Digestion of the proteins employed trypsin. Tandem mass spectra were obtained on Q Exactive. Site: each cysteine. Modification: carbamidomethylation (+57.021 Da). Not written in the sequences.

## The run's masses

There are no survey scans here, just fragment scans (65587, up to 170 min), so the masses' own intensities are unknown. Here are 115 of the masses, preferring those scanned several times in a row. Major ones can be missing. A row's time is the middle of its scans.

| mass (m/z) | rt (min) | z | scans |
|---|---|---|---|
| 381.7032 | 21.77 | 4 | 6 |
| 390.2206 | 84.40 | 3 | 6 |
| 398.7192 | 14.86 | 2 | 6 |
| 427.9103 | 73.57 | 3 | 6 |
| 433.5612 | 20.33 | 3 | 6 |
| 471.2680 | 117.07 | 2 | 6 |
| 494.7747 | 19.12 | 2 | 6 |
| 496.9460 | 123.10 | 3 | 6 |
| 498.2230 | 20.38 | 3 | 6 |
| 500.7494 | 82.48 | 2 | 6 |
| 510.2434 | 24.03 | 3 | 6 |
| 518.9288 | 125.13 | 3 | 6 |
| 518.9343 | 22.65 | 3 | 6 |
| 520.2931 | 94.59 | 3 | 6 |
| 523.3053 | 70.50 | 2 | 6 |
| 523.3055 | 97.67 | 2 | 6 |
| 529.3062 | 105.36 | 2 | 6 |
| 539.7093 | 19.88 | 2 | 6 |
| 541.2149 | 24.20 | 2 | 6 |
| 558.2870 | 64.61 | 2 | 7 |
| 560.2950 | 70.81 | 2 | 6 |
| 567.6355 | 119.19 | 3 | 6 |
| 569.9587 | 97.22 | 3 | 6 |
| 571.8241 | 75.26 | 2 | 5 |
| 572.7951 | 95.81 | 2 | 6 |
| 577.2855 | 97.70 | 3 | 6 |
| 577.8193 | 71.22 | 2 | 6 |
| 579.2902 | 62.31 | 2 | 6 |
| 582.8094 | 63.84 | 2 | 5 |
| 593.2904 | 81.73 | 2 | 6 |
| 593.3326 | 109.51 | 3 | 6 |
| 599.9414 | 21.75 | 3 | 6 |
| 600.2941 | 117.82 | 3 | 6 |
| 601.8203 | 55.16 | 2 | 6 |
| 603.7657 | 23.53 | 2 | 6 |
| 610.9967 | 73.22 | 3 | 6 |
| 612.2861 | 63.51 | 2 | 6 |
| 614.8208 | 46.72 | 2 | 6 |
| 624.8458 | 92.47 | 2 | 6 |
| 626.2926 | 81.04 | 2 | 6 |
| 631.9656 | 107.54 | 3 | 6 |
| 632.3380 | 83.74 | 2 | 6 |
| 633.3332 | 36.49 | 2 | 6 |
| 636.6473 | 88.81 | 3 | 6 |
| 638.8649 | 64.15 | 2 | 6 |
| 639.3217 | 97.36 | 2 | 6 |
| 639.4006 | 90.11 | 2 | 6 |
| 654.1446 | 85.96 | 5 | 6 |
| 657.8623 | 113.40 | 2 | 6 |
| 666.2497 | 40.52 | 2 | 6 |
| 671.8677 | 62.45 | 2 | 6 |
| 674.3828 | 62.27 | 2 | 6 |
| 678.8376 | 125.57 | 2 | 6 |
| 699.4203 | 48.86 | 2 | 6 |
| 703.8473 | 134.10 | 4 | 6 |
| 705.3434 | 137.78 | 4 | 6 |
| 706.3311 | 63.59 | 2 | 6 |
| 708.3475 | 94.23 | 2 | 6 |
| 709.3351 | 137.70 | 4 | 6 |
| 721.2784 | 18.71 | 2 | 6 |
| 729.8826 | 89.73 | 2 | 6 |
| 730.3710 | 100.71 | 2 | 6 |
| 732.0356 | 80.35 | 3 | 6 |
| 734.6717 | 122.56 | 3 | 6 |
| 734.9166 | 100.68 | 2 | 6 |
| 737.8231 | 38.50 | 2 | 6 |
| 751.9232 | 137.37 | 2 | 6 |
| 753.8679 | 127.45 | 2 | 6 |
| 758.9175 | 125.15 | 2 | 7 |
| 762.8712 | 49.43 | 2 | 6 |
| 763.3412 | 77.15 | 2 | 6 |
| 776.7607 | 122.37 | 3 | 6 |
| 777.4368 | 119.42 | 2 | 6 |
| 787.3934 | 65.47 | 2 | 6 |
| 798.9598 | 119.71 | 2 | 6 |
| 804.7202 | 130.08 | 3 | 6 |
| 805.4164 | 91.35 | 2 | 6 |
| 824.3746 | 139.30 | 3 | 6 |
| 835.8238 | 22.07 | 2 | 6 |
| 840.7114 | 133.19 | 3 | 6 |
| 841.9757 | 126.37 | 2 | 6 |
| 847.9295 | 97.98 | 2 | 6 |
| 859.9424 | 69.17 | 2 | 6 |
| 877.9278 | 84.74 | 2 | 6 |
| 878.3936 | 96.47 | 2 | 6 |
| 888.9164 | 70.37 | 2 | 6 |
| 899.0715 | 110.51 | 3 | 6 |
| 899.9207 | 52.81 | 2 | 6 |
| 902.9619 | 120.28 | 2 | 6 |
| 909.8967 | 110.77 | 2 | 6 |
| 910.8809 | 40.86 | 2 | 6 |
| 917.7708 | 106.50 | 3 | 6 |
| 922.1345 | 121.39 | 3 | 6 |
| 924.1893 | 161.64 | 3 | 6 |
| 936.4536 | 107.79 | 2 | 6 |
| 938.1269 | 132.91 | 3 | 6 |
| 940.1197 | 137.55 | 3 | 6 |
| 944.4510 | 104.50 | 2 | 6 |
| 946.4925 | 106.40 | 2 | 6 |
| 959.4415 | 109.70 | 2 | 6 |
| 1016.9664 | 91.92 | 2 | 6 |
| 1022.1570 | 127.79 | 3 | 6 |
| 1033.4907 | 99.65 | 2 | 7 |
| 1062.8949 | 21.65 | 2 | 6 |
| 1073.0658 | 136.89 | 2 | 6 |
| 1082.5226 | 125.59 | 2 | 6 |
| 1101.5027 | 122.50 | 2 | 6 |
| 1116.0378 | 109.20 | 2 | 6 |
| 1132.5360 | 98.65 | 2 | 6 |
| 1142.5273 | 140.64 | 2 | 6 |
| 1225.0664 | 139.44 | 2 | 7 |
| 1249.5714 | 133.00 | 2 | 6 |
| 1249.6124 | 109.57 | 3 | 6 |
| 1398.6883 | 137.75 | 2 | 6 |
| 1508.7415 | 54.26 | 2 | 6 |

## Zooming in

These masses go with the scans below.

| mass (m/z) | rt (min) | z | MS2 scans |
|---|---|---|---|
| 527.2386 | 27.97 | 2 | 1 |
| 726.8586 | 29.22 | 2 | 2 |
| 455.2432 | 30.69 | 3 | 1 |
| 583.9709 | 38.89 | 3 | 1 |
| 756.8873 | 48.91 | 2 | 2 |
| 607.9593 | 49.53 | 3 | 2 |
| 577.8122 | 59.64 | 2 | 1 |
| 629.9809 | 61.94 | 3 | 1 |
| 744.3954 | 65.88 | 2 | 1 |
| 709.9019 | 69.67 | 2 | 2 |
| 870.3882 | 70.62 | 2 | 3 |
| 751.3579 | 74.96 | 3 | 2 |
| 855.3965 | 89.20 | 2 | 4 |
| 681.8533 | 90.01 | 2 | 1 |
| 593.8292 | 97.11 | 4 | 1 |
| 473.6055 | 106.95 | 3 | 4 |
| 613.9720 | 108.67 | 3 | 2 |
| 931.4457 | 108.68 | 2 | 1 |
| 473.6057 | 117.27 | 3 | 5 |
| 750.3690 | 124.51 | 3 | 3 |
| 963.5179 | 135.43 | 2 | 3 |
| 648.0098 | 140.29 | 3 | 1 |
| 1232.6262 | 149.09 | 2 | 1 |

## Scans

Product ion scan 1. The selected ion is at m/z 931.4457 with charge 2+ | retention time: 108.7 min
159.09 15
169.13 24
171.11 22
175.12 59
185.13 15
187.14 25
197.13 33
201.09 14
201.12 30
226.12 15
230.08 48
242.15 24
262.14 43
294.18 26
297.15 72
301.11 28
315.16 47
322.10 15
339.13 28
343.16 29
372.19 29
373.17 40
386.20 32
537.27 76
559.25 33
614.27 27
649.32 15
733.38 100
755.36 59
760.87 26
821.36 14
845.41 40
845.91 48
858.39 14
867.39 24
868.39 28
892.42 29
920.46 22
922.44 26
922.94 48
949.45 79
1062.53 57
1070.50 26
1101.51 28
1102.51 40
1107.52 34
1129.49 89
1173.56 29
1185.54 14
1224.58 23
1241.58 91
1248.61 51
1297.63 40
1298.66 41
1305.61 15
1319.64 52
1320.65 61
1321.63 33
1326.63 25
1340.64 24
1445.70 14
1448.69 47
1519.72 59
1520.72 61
Fragment annotation: -
Leading candidate: unknown

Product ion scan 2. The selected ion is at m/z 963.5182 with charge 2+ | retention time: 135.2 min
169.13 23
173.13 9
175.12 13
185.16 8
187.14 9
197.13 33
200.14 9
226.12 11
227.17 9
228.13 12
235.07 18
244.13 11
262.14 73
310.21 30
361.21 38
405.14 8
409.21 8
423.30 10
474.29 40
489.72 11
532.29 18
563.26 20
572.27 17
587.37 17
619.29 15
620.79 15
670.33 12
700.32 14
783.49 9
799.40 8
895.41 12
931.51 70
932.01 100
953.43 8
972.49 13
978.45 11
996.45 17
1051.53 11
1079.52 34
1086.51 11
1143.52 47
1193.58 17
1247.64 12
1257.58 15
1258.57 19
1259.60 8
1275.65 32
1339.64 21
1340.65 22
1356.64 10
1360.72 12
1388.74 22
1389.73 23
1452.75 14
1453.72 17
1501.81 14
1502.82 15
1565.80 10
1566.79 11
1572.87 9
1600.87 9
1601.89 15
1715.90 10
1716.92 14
Fragment annotation:
244.13,y2-18
262.14,y2
310.21,internal-PVI
361.21,y3
423.30,internal-PVIL
474.29,y4
489.72,b8-18^2+
563.26,b9-18^2+
572.27,b9^2+
587.37,y5
619.29,b5
620.79,b10^2+
670.33,b11^2+
783.49,y7
895.41,b7
931.51,p-64^2+
932.01,p-64^2+ isotope
978.45,b8-18
996.45,b8
1079.52,b9-64
1143.52,b9
1339.64,b11
1340.65,b11 isotope
1452.75,b12
1501.81,b13-64
1502.82,b13-64 isotope
1565.80,b13
1600.87,b14-64
1715.90,b15-64
Leading candidate: RM[Oxidation]PAFFETFPVILVDK
Match probability: 0.99

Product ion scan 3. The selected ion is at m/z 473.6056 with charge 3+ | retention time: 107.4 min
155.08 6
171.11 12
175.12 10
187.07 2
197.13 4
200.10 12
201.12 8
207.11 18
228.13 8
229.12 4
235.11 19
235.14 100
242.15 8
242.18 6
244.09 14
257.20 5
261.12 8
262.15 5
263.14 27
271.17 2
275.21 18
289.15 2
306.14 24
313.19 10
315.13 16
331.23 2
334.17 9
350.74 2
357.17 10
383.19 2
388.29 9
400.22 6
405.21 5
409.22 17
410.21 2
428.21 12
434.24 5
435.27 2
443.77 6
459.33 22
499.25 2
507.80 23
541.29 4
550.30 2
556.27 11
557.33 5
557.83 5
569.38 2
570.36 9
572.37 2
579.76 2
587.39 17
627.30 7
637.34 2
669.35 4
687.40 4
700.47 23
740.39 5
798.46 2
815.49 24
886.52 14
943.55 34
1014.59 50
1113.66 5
Fragment annotation: -
Leading candidate: not identified

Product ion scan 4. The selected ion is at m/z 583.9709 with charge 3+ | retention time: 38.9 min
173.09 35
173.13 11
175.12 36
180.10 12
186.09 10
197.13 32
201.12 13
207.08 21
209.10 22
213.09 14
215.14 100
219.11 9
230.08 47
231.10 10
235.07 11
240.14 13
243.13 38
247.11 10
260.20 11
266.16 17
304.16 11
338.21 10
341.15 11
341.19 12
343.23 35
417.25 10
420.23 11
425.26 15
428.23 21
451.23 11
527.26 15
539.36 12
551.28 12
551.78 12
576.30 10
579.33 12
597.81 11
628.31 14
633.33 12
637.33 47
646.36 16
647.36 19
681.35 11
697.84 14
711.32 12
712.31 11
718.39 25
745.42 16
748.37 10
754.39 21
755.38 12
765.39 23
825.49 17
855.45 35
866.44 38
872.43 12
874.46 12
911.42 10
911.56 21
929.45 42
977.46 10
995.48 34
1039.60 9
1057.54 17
Fragment annotation:
215.14,a2
243.13,b2
266.16,y2-18
338.21,b3-18
341.19,y3
451.23,internal-LEAH
527.26,y5
597.81,y11^2+
628.31,y6
633.33,y12^2+
697.84,y13^2+
754.39,y14^2+
872.43,y8
929.45,y9
1057.54,y10
Leading candidate: EILEAHKGPFTGEGHK
Match probability: 0.99

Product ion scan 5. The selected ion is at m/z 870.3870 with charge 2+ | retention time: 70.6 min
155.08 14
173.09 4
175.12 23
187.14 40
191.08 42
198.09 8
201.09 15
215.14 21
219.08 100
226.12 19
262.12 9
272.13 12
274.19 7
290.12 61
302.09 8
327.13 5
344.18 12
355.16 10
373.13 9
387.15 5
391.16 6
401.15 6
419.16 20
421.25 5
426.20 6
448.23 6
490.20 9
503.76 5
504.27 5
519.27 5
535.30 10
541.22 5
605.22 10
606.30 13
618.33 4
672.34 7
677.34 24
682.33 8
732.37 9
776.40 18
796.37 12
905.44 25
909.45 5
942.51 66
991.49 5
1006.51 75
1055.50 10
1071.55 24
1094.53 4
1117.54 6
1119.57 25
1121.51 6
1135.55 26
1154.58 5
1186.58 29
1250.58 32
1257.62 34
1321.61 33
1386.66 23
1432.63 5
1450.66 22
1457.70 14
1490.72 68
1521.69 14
Fragment annotation:
155.08,b2-64
173.09,internal-AE-28
175.12,y1
191.08,a2
201.09,internal-AE
219.08,b2
226.12,b3-64
262.12,a3
272.13,internal-AAE
274.19,y2
290.12,b3
355.16,b4-64
387.15,internal-AEAD
391.16,a4
401.15,b4-18
419.16,b4
421.25,y3
490.20,b5
503.76,y8^2+
605.22,b6
796.37,y6
909.45,y7
1006.51,y8
1117.54,y9-18
1135.55,y9
1250.58,y10
1321.61,y11
1432.63,y12-18
1450.66,y12
1521.69,y13
Leading candidate: M[Oxidation]AAEADEPLEMN[Deamidated]FVR
Match probability: 0.45

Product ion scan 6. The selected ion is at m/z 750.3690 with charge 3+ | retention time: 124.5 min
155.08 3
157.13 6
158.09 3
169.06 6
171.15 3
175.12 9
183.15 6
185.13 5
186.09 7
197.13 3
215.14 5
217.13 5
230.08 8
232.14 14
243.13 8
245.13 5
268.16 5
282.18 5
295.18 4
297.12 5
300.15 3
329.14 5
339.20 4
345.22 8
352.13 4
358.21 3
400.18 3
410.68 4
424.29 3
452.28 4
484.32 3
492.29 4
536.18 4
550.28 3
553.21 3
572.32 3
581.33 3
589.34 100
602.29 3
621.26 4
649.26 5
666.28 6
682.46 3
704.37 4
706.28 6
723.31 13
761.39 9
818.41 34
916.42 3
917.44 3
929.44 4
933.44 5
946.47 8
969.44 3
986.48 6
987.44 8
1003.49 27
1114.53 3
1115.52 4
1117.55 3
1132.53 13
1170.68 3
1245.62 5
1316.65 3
Fragment annotation:
155.08,internal-GP
157.13,internal-LA-28
158.09,y1-17
175.12,y1
185.13,internal-LA
186.09,internal-GQ
215.14,internal-LE-28
217.13,internal-PF-28
230.08,internal-GGD
232.14,y2
243.13,internal-LE
245.13,internal-PF
268.16,internal-IGP
282.18,internal-PLA
295.18,y5^2+
300.15,internal-LEG
339.20,internal-GPLA
345.22,y3
352.13,b3
358.21,internal-PFL
492.29,y4
536.18,b5-17
553.21,b5
572.32,y5-17
589.34,y5
602.29,b6-64
649.26,b6-17
666.28,b6
704.37,y6
706.28,b7-17
723.31,b7
761.39,y7
818.41,y8
916.42,b9-17
929.44,y9-17
933.44,b9
946.47,y9
1003.49,y10
1114.53,y11-18
1117.55,b11
1132.53,y11
1245.62,y12
1316.65,y13
Leading candidate: FGM[Oxidation]SNIGPLALEGQGGDPFLGR
Match probability: 0.99

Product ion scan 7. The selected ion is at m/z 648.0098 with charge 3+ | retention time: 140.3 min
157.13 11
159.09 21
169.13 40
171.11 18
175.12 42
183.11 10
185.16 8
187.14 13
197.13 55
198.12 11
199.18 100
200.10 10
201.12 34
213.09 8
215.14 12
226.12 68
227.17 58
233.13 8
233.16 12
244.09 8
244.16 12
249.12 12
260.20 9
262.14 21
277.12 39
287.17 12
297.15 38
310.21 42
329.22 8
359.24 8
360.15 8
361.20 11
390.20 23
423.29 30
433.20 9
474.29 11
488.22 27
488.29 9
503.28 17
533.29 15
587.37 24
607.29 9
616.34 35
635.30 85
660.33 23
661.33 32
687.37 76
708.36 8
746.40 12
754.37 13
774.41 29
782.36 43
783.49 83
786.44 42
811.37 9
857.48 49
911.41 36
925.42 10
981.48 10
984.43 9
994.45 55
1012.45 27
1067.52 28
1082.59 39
Relative to scan 2, the neutral mass is about 15.99 Da heavier. The peaks in common include scan 2's y2, y3, y4, y5 and y7. Shifted by that mass: scan 2's b7 to 911.41, b8 to 1012.45.
Fragment annotation:
262.14,y2
310.21,internal-PVI
361.20,y3
423.29,internal-PVIL
474.29,y4
488.22,b4
587.37,y5
607.29,a5
635.30,b5
754.37,a6
782.36,b6
783.49,y7
911.41,b7
994.45,b8-18
1012.45,b8
Leading candidate: RM[Dioxidation]PAFFETFPVILVDK
Match probability: 0.85

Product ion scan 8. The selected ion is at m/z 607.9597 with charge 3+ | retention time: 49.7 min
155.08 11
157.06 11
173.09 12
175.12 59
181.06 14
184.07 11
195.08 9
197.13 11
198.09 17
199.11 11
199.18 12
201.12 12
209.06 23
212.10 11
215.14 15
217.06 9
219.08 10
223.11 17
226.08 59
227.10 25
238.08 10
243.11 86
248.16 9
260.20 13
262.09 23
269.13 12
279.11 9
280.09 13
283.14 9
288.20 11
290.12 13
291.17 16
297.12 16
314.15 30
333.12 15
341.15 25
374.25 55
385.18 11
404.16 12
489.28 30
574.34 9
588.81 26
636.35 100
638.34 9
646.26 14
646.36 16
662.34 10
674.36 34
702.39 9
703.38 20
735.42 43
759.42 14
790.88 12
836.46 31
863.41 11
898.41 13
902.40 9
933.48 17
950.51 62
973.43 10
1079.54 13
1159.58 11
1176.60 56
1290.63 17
Fragment annotation:
175.12,y1
199.11,internal-PT
201.12,internal-TV
212.10,internal-NP
219.08,internal-AM[Oxidation]
226.08,b2-17
243.11,b2
262.09,internal-M[Oxidation]N
333.12,internal-AM[Oxidation]N
374.25,y3
489.28,y4
636.35,y5
735.42,y6
836.46,y7
933.48,y8-17
950.51,y8
Leading candidate: NQVAM[Oxidation]NPTNTVFDAKR
Match probability: 0.85

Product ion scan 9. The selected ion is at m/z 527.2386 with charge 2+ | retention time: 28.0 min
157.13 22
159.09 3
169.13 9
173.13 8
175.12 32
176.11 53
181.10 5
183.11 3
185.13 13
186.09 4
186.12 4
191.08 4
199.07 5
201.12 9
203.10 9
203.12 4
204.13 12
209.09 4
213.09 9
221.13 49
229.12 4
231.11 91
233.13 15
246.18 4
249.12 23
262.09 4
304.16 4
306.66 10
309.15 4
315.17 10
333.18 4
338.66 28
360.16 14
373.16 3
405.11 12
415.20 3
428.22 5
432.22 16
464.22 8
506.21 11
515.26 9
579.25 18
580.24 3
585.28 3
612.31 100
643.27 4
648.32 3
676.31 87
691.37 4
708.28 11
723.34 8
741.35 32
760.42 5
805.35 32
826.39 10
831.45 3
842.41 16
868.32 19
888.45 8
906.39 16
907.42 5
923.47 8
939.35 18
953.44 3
Fragment annotation: -
Leading candidate: no peptide assigned

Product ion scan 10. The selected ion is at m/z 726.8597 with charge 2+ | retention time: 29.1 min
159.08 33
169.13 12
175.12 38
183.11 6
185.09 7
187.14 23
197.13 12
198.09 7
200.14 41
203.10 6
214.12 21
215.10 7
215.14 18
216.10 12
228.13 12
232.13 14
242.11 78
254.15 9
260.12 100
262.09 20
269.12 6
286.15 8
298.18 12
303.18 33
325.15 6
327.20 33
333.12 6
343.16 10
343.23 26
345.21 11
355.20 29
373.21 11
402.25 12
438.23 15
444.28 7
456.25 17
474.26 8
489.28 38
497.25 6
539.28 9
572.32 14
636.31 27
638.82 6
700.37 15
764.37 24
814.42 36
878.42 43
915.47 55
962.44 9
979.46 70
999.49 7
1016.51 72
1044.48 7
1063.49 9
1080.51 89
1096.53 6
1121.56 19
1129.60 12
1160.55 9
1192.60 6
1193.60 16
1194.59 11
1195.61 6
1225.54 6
Fragment annotation:
159.08,b2
175.12,y1
185.09,internal-TT-18
187.14,internal-TL-28
197.13,internal-TL-18
198.09,internal-TN-18
200.14,internal-VQ-28
203.10,internal-TT
215.14,internal-TL
216.10,internal-TN
228.13,internal-VQ
232.13,a3
242.11,b3-18
260.12,b3
286.15,y2-17
303.18,y2
345.21,a4
355.20,b4-18
373.21,b4
402.25,y3
456.25,b5-18
474.26,b5
489.28,y4
572.32,y5-64
636.31,y5
638.82,y11-18^2+
700.37,y6-64
764.37,y6
814.42,y7-64
878.42,y7
915.47,y8-64
962.44,y8-17
979.46,y8
1016.51,y9-64
1063.49,y9-17
1080.51,y9
1129.60,y10-64
1193.60,y10
Leading candidate: TGTLTTNQM[Oxidation]SVQR
Match probability: 0.99

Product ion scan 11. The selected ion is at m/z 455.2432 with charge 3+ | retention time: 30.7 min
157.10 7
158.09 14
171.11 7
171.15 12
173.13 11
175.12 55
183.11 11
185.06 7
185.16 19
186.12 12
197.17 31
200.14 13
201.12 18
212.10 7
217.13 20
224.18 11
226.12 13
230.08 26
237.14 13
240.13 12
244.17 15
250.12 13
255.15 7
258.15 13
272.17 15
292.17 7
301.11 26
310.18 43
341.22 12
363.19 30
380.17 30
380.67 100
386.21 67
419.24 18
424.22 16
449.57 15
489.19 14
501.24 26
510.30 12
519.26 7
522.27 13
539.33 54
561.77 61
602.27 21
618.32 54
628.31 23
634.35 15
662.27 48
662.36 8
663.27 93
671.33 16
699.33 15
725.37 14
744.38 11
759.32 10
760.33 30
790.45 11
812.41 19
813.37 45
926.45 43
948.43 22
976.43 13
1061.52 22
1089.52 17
Fragment annotation: -
Leading candidate: unassigned

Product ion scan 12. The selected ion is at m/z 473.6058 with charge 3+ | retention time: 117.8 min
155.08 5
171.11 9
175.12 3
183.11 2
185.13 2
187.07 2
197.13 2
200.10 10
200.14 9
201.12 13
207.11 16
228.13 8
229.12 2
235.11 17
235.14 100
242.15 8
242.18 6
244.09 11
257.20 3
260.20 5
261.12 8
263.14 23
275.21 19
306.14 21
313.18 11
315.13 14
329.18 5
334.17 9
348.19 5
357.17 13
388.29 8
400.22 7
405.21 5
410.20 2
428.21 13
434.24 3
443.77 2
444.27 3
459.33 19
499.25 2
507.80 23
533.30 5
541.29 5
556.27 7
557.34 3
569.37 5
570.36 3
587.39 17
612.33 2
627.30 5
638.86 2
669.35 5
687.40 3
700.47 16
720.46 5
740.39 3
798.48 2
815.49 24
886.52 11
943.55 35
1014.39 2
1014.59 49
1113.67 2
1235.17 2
Fragment annotation: -
Leading candidate: none found

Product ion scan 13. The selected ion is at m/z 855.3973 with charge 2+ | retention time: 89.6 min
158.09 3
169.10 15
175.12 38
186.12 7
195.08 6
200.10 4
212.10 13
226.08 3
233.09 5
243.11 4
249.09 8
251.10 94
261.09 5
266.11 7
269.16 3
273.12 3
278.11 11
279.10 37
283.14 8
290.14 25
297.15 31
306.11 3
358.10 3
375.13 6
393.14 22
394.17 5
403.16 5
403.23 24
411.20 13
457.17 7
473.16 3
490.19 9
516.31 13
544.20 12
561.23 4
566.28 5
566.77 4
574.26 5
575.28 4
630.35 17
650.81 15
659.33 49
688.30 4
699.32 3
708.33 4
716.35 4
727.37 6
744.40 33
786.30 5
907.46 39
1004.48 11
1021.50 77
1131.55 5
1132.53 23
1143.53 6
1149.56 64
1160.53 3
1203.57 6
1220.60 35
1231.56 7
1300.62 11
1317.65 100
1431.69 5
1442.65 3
Fragment annotation:
158.09,y1-17
169.10,internal-PA
175.12,y1
200.10,internal-AQ
212.10,internal-NP
243.11,internal-QN
251.10,a2
261.09,b2-18
273.12,y2-17
278.11,internal-YN
279.10,b2
283.14,internal-NPA
290.14,y2
297.15,internal-PAQ
375.13,b3-18
393.14,b3
403.23,y3
411.20,internal-NPAQ
473.16,b4-17
490.19,b4
516.31,y4
544.20,b5-17
561.23,b5
566.28,y9-18^2+
566.77,y9-17^2+
574.26,internal-PAQNY
575.28,y9^2+
630.35,y5
650.81,y11-17^2+
659.33,y11^2+
716.35,y12^2+
727.37,y6-17
744.40,y6
786.30,b7-17
907.46,y7
1004.48,y8-17
1021.50,y8
1131.55,y9-18
1132.53,y9-17
1149.56,y9
1203.57,y10-17
1220.60,y10
1300.62,y11-17
1317.65,y11
1431.69,y12
Leading candidate: DYNPAQNYNNLLDR
Match probability: 0.99

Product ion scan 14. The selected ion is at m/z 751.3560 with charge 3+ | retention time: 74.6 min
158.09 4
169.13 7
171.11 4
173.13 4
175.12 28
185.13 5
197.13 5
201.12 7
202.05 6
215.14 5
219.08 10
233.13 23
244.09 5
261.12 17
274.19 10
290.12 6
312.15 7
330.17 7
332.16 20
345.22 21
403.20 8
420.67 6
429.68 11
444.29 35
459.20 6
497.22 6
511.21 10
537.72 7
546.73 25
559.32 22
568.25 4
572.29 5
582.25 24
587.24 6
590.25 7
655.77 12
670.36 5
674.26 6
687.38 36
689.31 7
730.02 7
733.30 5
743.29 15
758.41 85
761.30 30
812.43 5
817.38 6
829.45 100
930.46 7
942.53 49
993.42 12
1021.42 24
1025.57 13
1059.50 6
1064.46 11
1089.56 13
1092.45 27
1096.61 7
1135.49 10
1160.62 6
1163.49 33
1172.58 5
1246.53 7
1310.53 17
Fragment annotation: -
Leading candidate: unidentified

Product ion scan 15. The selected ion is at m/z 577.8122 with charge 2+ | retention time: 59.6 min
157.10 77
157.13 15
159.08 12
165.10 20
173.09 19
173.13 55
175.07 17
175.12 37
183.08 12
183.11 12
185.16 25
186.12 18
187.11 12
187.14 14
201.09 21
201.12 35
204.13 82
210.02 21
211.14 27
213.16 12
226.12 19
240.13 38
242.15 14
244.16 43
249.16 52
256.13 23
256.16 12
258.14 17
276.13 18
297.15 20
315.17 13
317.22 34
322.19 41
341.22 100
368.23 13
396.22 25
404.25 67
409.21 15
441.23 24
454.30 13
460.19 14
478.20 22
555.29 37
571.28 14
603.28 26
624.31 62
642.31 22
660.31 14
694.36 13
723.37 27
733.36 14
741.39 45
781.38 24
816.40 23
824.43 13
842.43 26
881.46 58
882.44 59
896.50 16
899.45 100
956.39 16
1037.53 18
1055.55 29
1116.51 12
Fragment annotation:
157.10,b2
186.12,y2-18
187.11,y2-17
204.13,y2
240.13,internal-SIG-18
256.16,b3
258.14,internal-SIG
317.22,y3
404.25,y4
441.23,y9-18^2+
733.36,b8-18
824.43,y8-18
842.43,y8
899.45,y9
1037.53,y11-18
1055.55,y11
Leading candidate: VGVGN[Deamidated]VSHSIGK
Match probability: 0.80

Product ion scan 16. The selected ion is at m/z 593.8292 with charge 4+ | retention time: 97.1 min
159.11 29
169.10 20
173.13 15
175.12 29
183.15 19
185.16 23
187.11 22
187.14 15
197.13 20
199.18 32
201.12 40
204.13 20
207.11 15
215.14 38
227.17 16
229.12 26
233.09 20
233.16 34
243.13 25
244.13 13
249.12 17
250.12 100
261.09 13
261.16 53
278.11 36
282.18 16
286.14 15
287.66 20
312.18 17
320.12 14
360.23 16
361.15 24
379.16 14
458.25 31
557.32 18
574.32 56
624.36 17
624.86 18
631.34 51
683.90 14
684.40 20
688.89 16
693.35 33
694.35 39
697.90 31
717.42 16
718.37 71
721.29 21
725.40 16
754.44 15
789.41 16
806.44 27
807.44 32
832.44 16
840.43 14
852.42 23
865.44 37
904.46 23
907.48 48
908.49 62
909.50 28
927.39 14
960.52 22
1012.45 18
Fragment annotation:
187.11,y2-17
204.13,y2
282.18,internal-PIA
287.66,y6^2+
360.23,y4
574.32,y6
624.36,b12^2+
624.86,b12^2+ isotope
631.34,y7
688.89,b13-18^2+
697.90,b13^2+
718.37,y8
754.44,b14^2+
865.44,y9
960.52,y10-18
Leading candidate: VGLKNPNRPIASFIFSGP[Oxidation]TGVGK
Match probability: 0.40

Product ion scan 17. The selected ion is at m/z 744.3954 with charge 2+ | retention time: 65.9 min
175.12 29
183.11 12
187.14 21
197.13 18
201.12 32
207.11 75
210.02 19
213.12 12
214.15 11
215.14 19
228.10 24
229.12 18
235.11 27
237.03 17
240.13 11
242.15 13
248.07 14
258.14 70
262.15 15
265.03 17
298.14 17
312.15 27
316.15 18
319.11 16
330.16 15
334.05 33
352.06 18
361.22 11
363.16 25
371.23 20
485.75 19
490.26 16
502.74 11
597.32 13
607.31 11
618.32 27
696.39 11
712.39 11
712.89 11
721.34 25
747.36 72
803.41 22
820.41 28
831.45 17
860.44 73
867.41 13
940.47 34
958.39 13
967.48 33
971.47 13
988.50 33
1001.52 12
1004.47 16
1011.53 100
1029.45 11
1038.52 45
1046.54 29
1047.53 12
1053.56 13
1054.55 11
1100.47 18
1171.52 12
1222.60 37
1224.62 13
Fragment annotation: -
Leading candidate: not identified

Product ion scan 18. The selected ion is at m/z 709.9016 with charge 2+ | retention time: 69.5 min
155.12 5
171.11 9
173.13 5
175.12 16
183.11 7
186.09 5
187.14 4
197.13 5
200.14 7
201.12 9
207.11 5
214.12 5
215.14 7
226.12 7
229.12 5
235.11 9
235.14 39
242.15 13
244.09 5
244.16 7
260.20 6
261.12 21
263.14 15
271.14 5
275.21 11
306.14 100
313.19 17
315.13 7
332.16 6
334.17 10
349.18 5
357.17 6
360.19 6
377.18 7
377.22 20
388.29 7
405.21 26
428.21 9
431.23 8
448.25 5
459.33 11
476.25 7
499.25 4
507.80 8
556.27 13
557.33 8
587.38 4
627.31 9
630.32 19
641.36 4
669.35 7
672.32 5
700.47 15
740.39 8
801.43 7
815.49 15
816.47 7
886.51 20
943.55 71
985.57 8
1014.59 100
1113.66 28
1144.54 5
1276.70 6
Fragment annotation: -
Leading candidate: no peptide assigned

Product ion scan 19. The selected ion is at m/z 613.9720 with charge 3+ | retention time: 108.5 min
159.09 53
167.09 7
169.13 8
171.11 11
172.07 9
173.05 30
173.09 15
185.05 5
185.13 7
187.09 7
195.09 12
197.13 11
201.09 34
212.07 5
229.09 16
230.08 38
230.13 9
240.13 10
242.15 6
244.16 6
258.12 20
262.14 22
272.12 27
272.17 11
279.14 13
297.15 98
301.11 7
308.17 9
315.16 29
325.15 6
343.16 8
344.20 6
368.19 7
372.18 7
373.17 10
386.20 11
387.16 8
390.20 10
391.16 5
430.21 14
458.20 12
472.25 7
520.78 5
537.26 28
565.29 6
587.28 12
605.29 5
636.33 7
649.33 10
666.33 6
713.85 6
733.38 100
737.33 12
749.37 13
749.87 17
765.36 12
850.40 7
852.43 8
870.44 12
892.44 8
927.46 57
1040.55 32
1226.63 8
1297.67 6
Fragment annotation:
159.09,immonium W
167.09,internal-GH-28
169.13,internal-PV-28
171.11,internal-GI
173.05,b2
173.09,internal-AE-28
185.13,internal-IA
187.09,y3-17^2+
195.09,internal-GH
197.13,internal-PV
201.09,internal-AE
212.07,b3-18
230.08,b3
230.13,internal-AW-28
242.15,internal-GIA
258.12,internal-AW
262.14,y2
272.12,internal-AEA
308.17,internal-LGH
315.16,a4
325.15,b4-18
343.16,b4
344.20,internal-PVF
372.18,y3-18
373.17,y3-17
387.16,internal-EAW
390.20,y3
458.20,internal-AEAW
472.25,internal-PVFQ
520.78,y9^2+
537.26,y4
587.28,internal-PVFQD
636.33,y5
649.33,y11^2+
713.85,y12^2+
733.38,y6
749.37,y13^2+
749.87,y13^2+ isotope
852.43,y7-18
870.44,y7
927.46,y8
1040.55,y9
1226.63,y10
1297.67,y11
Leading candidate: GDGIAEAWLGHPVFQDK
Match probability: 0.99

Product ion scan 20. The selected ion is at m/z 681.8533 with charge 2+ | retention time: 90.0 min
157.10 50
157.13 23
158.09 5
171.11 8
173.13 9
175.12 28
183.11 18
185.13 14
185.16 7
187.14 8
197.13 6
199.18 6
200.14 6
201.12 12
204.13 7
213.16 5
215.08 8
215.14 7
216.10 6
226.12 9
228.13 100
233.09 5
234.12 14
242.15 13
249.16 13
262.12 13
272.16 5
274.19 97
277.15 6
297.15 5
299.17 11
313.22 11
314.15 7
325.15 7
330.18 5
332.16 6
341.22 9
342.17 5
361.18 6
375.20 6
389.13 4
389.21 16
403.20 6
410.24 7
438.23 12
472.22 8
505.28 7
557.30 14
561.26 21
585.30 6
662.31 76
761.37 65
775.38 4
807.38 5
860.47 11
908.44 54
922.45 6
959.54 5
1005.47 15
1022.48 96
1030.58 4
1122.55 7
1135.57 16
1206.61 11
Fragment annotation:
157.10,b2
157.13,internal-AI-28
158.09,y1-17
171.11,internal-VA
173.13,internal-VT-28
175.12,y1
183.11,internal-VT-18
185.13,internal-AI
200.14,a3
201.12,internal-VT
228.13,b3
234.12,internal-NF-28
262.12,internal-NF
274.19,y2
299.17,internal-AIN
313.22,a4
341.22,b4
361.18,internal-NFV
375.20,internal-INF
389.13,internal-TGDD
389.21,y3
438.23,b5-17
561.26,y5
585.30,b6-17
662.31,y6
761.37,y7
908.44,y8
1005.47,y9-17
1022.48,y9
1135.57,y10
1206.61,y11
Leading candidate: GVAINFVTGDDVR
Match probability: 0.99

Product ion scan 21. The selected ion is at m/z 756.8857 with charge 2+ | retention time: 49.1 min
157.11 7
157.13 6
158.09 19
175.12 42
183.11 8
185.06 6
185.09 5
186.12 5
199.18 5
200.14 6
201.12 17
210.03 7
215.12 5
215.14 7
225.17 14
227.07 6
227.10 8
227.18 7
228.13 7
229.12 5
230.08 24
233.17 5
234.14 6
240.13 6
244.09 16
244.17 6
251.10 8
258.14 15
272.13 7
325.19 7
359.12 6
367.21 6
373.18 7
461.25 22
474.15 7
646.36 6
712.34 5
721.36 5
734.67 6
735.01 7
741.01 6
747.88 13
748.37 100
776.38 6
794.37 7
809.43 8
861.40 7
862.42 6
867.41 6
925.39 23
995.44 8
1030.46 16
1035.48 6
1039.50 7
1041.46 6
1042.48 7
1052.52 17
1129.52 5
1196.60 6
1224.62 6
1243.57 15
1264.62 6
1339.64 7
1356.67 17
Fragment annotation:
157.11,y1-18
158.09,y1-17
175.12,y1
200.14,internal-IN-28
215.12,y2-17
228.13,internal-IN
244.09,internal-NE
272.13,y3-17
367.21,b3-17
373.18,y4-17
461.25,y5
646.36,b5
747.88,p-18^2+
748.37,p-17^2+
809.43,b6
1030.46,y9
1035.48,b8-17
1052.52,b8
1129.52,y10
1224.62,b10
1243.57,y11
1339.64,y12-17
1356.67,y12
Leading candidate: RINVYYNEATGGR
Match probability: 0.99

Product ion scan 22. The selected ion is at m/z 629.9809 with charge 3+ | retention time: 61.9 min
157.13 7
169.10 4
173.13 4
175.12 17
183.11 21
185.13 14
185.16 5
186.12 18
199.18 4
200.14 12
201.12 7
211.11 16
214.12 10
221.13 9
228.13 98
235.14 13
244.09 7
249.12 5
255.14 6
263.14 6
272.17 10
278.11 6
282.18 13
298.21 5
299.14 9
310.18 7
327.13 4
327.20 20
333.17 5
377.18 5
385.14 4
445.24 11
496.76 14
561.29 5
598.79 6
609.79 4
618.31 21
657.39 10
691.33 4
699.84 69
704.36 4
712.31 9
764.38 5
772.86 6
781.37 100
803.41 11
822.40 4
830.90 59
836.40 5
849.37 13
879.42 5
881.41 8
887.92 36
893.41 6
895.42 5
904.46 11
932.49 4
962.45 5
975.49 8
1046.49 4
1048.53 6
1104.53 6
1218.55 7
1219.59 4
Fragment annotation: -
Leading candidate: no peptide assigned

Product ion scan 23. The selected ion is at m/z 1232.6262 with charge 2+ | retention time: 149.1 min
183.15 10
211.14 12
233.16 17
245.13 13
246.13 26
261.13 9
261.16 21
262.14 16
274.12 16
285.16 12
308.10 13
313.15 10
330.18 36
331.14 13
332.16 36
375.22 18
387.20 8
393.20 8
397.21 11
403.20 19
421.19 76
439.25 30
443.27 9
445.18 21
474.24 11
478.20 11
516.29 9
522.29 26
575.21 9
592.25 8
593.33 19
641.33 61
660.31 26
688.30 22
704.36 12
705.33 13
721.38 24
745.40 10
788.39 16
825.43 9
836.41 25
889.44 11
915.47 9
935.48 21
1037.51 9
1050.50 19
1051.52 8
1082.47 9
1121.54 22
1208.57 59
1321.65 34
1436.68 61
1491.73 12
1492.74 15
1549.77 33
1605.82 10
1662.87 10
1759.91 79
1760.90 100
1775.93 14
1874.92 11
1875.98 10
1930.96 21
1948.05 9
Fragment annotation:
183.15,internal-PL-28
211.14,internal-PL
233.16,a2
246.13,internal-CI-28
261.16,b2
262.14,y2
274.12,internal-CI
285.16,internal-IGN
308.10,internal-FC
331.14,internal-CIG
375.22,y3
393.20,a3
421.19,b3
439.25,internal-PLLD
445.18,internal-CIGN
522.29,y4
593.33,y5
688.30,b6-17
704.36,y6-17
705.33,b6
721.38,y6
836.41,y7
915.47,b8
935.48,y8
1050.50,y9
1121.54,y10
1208.57,y11
1321.65,y12
1436.68,y13
1549.77,y14
1662.87,y15
1759.91,y16
1760.90,y16 isotope
1930.96,y18
Leading candidate: LFCIGNPLLDISADVDQAFLDK
Match probability: 0.99
Likely co-fragmented peptide: IAM[Oxidation]LAATGLIVQDLFTFPFYSK, charge 2, m/z 1231.67; its peaks: b3 332.16, y3 397.21, b5 516.29, y5 641.33, y6 788.39, y7 889.44, y16 1875.98

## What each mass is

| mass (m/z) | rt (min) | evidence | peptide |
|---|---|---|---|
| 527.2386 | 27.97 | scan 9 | unknown |
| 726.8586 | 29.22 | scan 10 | TGTLTTNQM[Oxidation]SVQR |
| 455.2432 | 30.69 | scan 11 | unknown |
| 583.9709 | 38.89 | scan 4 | EILEAHKGPFTGEGHK |
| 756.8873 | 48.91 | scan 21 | RINVYYNEATGGR |
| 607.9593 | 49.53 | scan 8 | NQVAM[Oxidation]NPTNTVFDAKR |
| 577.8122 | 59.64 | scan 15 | VGVGN[Deamidated]VSHSIGK (uncertain) |
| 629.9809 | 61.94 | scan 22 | unknown |
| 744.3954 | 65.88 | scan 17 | unknown |
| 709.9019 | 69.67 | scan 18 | unknown |
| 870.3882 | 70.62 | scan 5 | M[Oxidation]AAEADEPLEMN[Deamidated]FVR (only a guess) |
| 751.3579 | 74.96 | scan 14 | unknown |
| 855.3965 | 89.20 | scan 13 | DYNPAQNYNNLLDR |
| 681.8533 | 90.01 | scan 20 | GVAINFVTGDDVR |
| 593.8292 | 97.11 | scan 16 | VGLKNPNRPIASFIFSGP[Oxidation]TGVGK (only a guess) |
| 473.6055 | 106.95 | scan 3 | unknown |
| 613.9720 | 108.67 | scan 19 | GDGIAEAWLGHPVFQDK |
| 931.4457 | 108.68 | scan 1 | unknown |
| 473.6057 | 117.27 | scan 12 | unknown |
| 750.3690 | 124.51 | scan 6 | FGM[Oxidation]SNIGPLALEGQGGDPFLGR |
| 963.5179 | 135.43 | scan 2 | RM[Oxidation]PAFFETFPVILVDK |
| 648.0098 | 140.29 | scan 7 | RM[Dioxidation]PAFFETFPVILVDK |
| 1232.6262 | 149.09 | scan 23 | LFCIGNPLLDISADVDQAFLDK |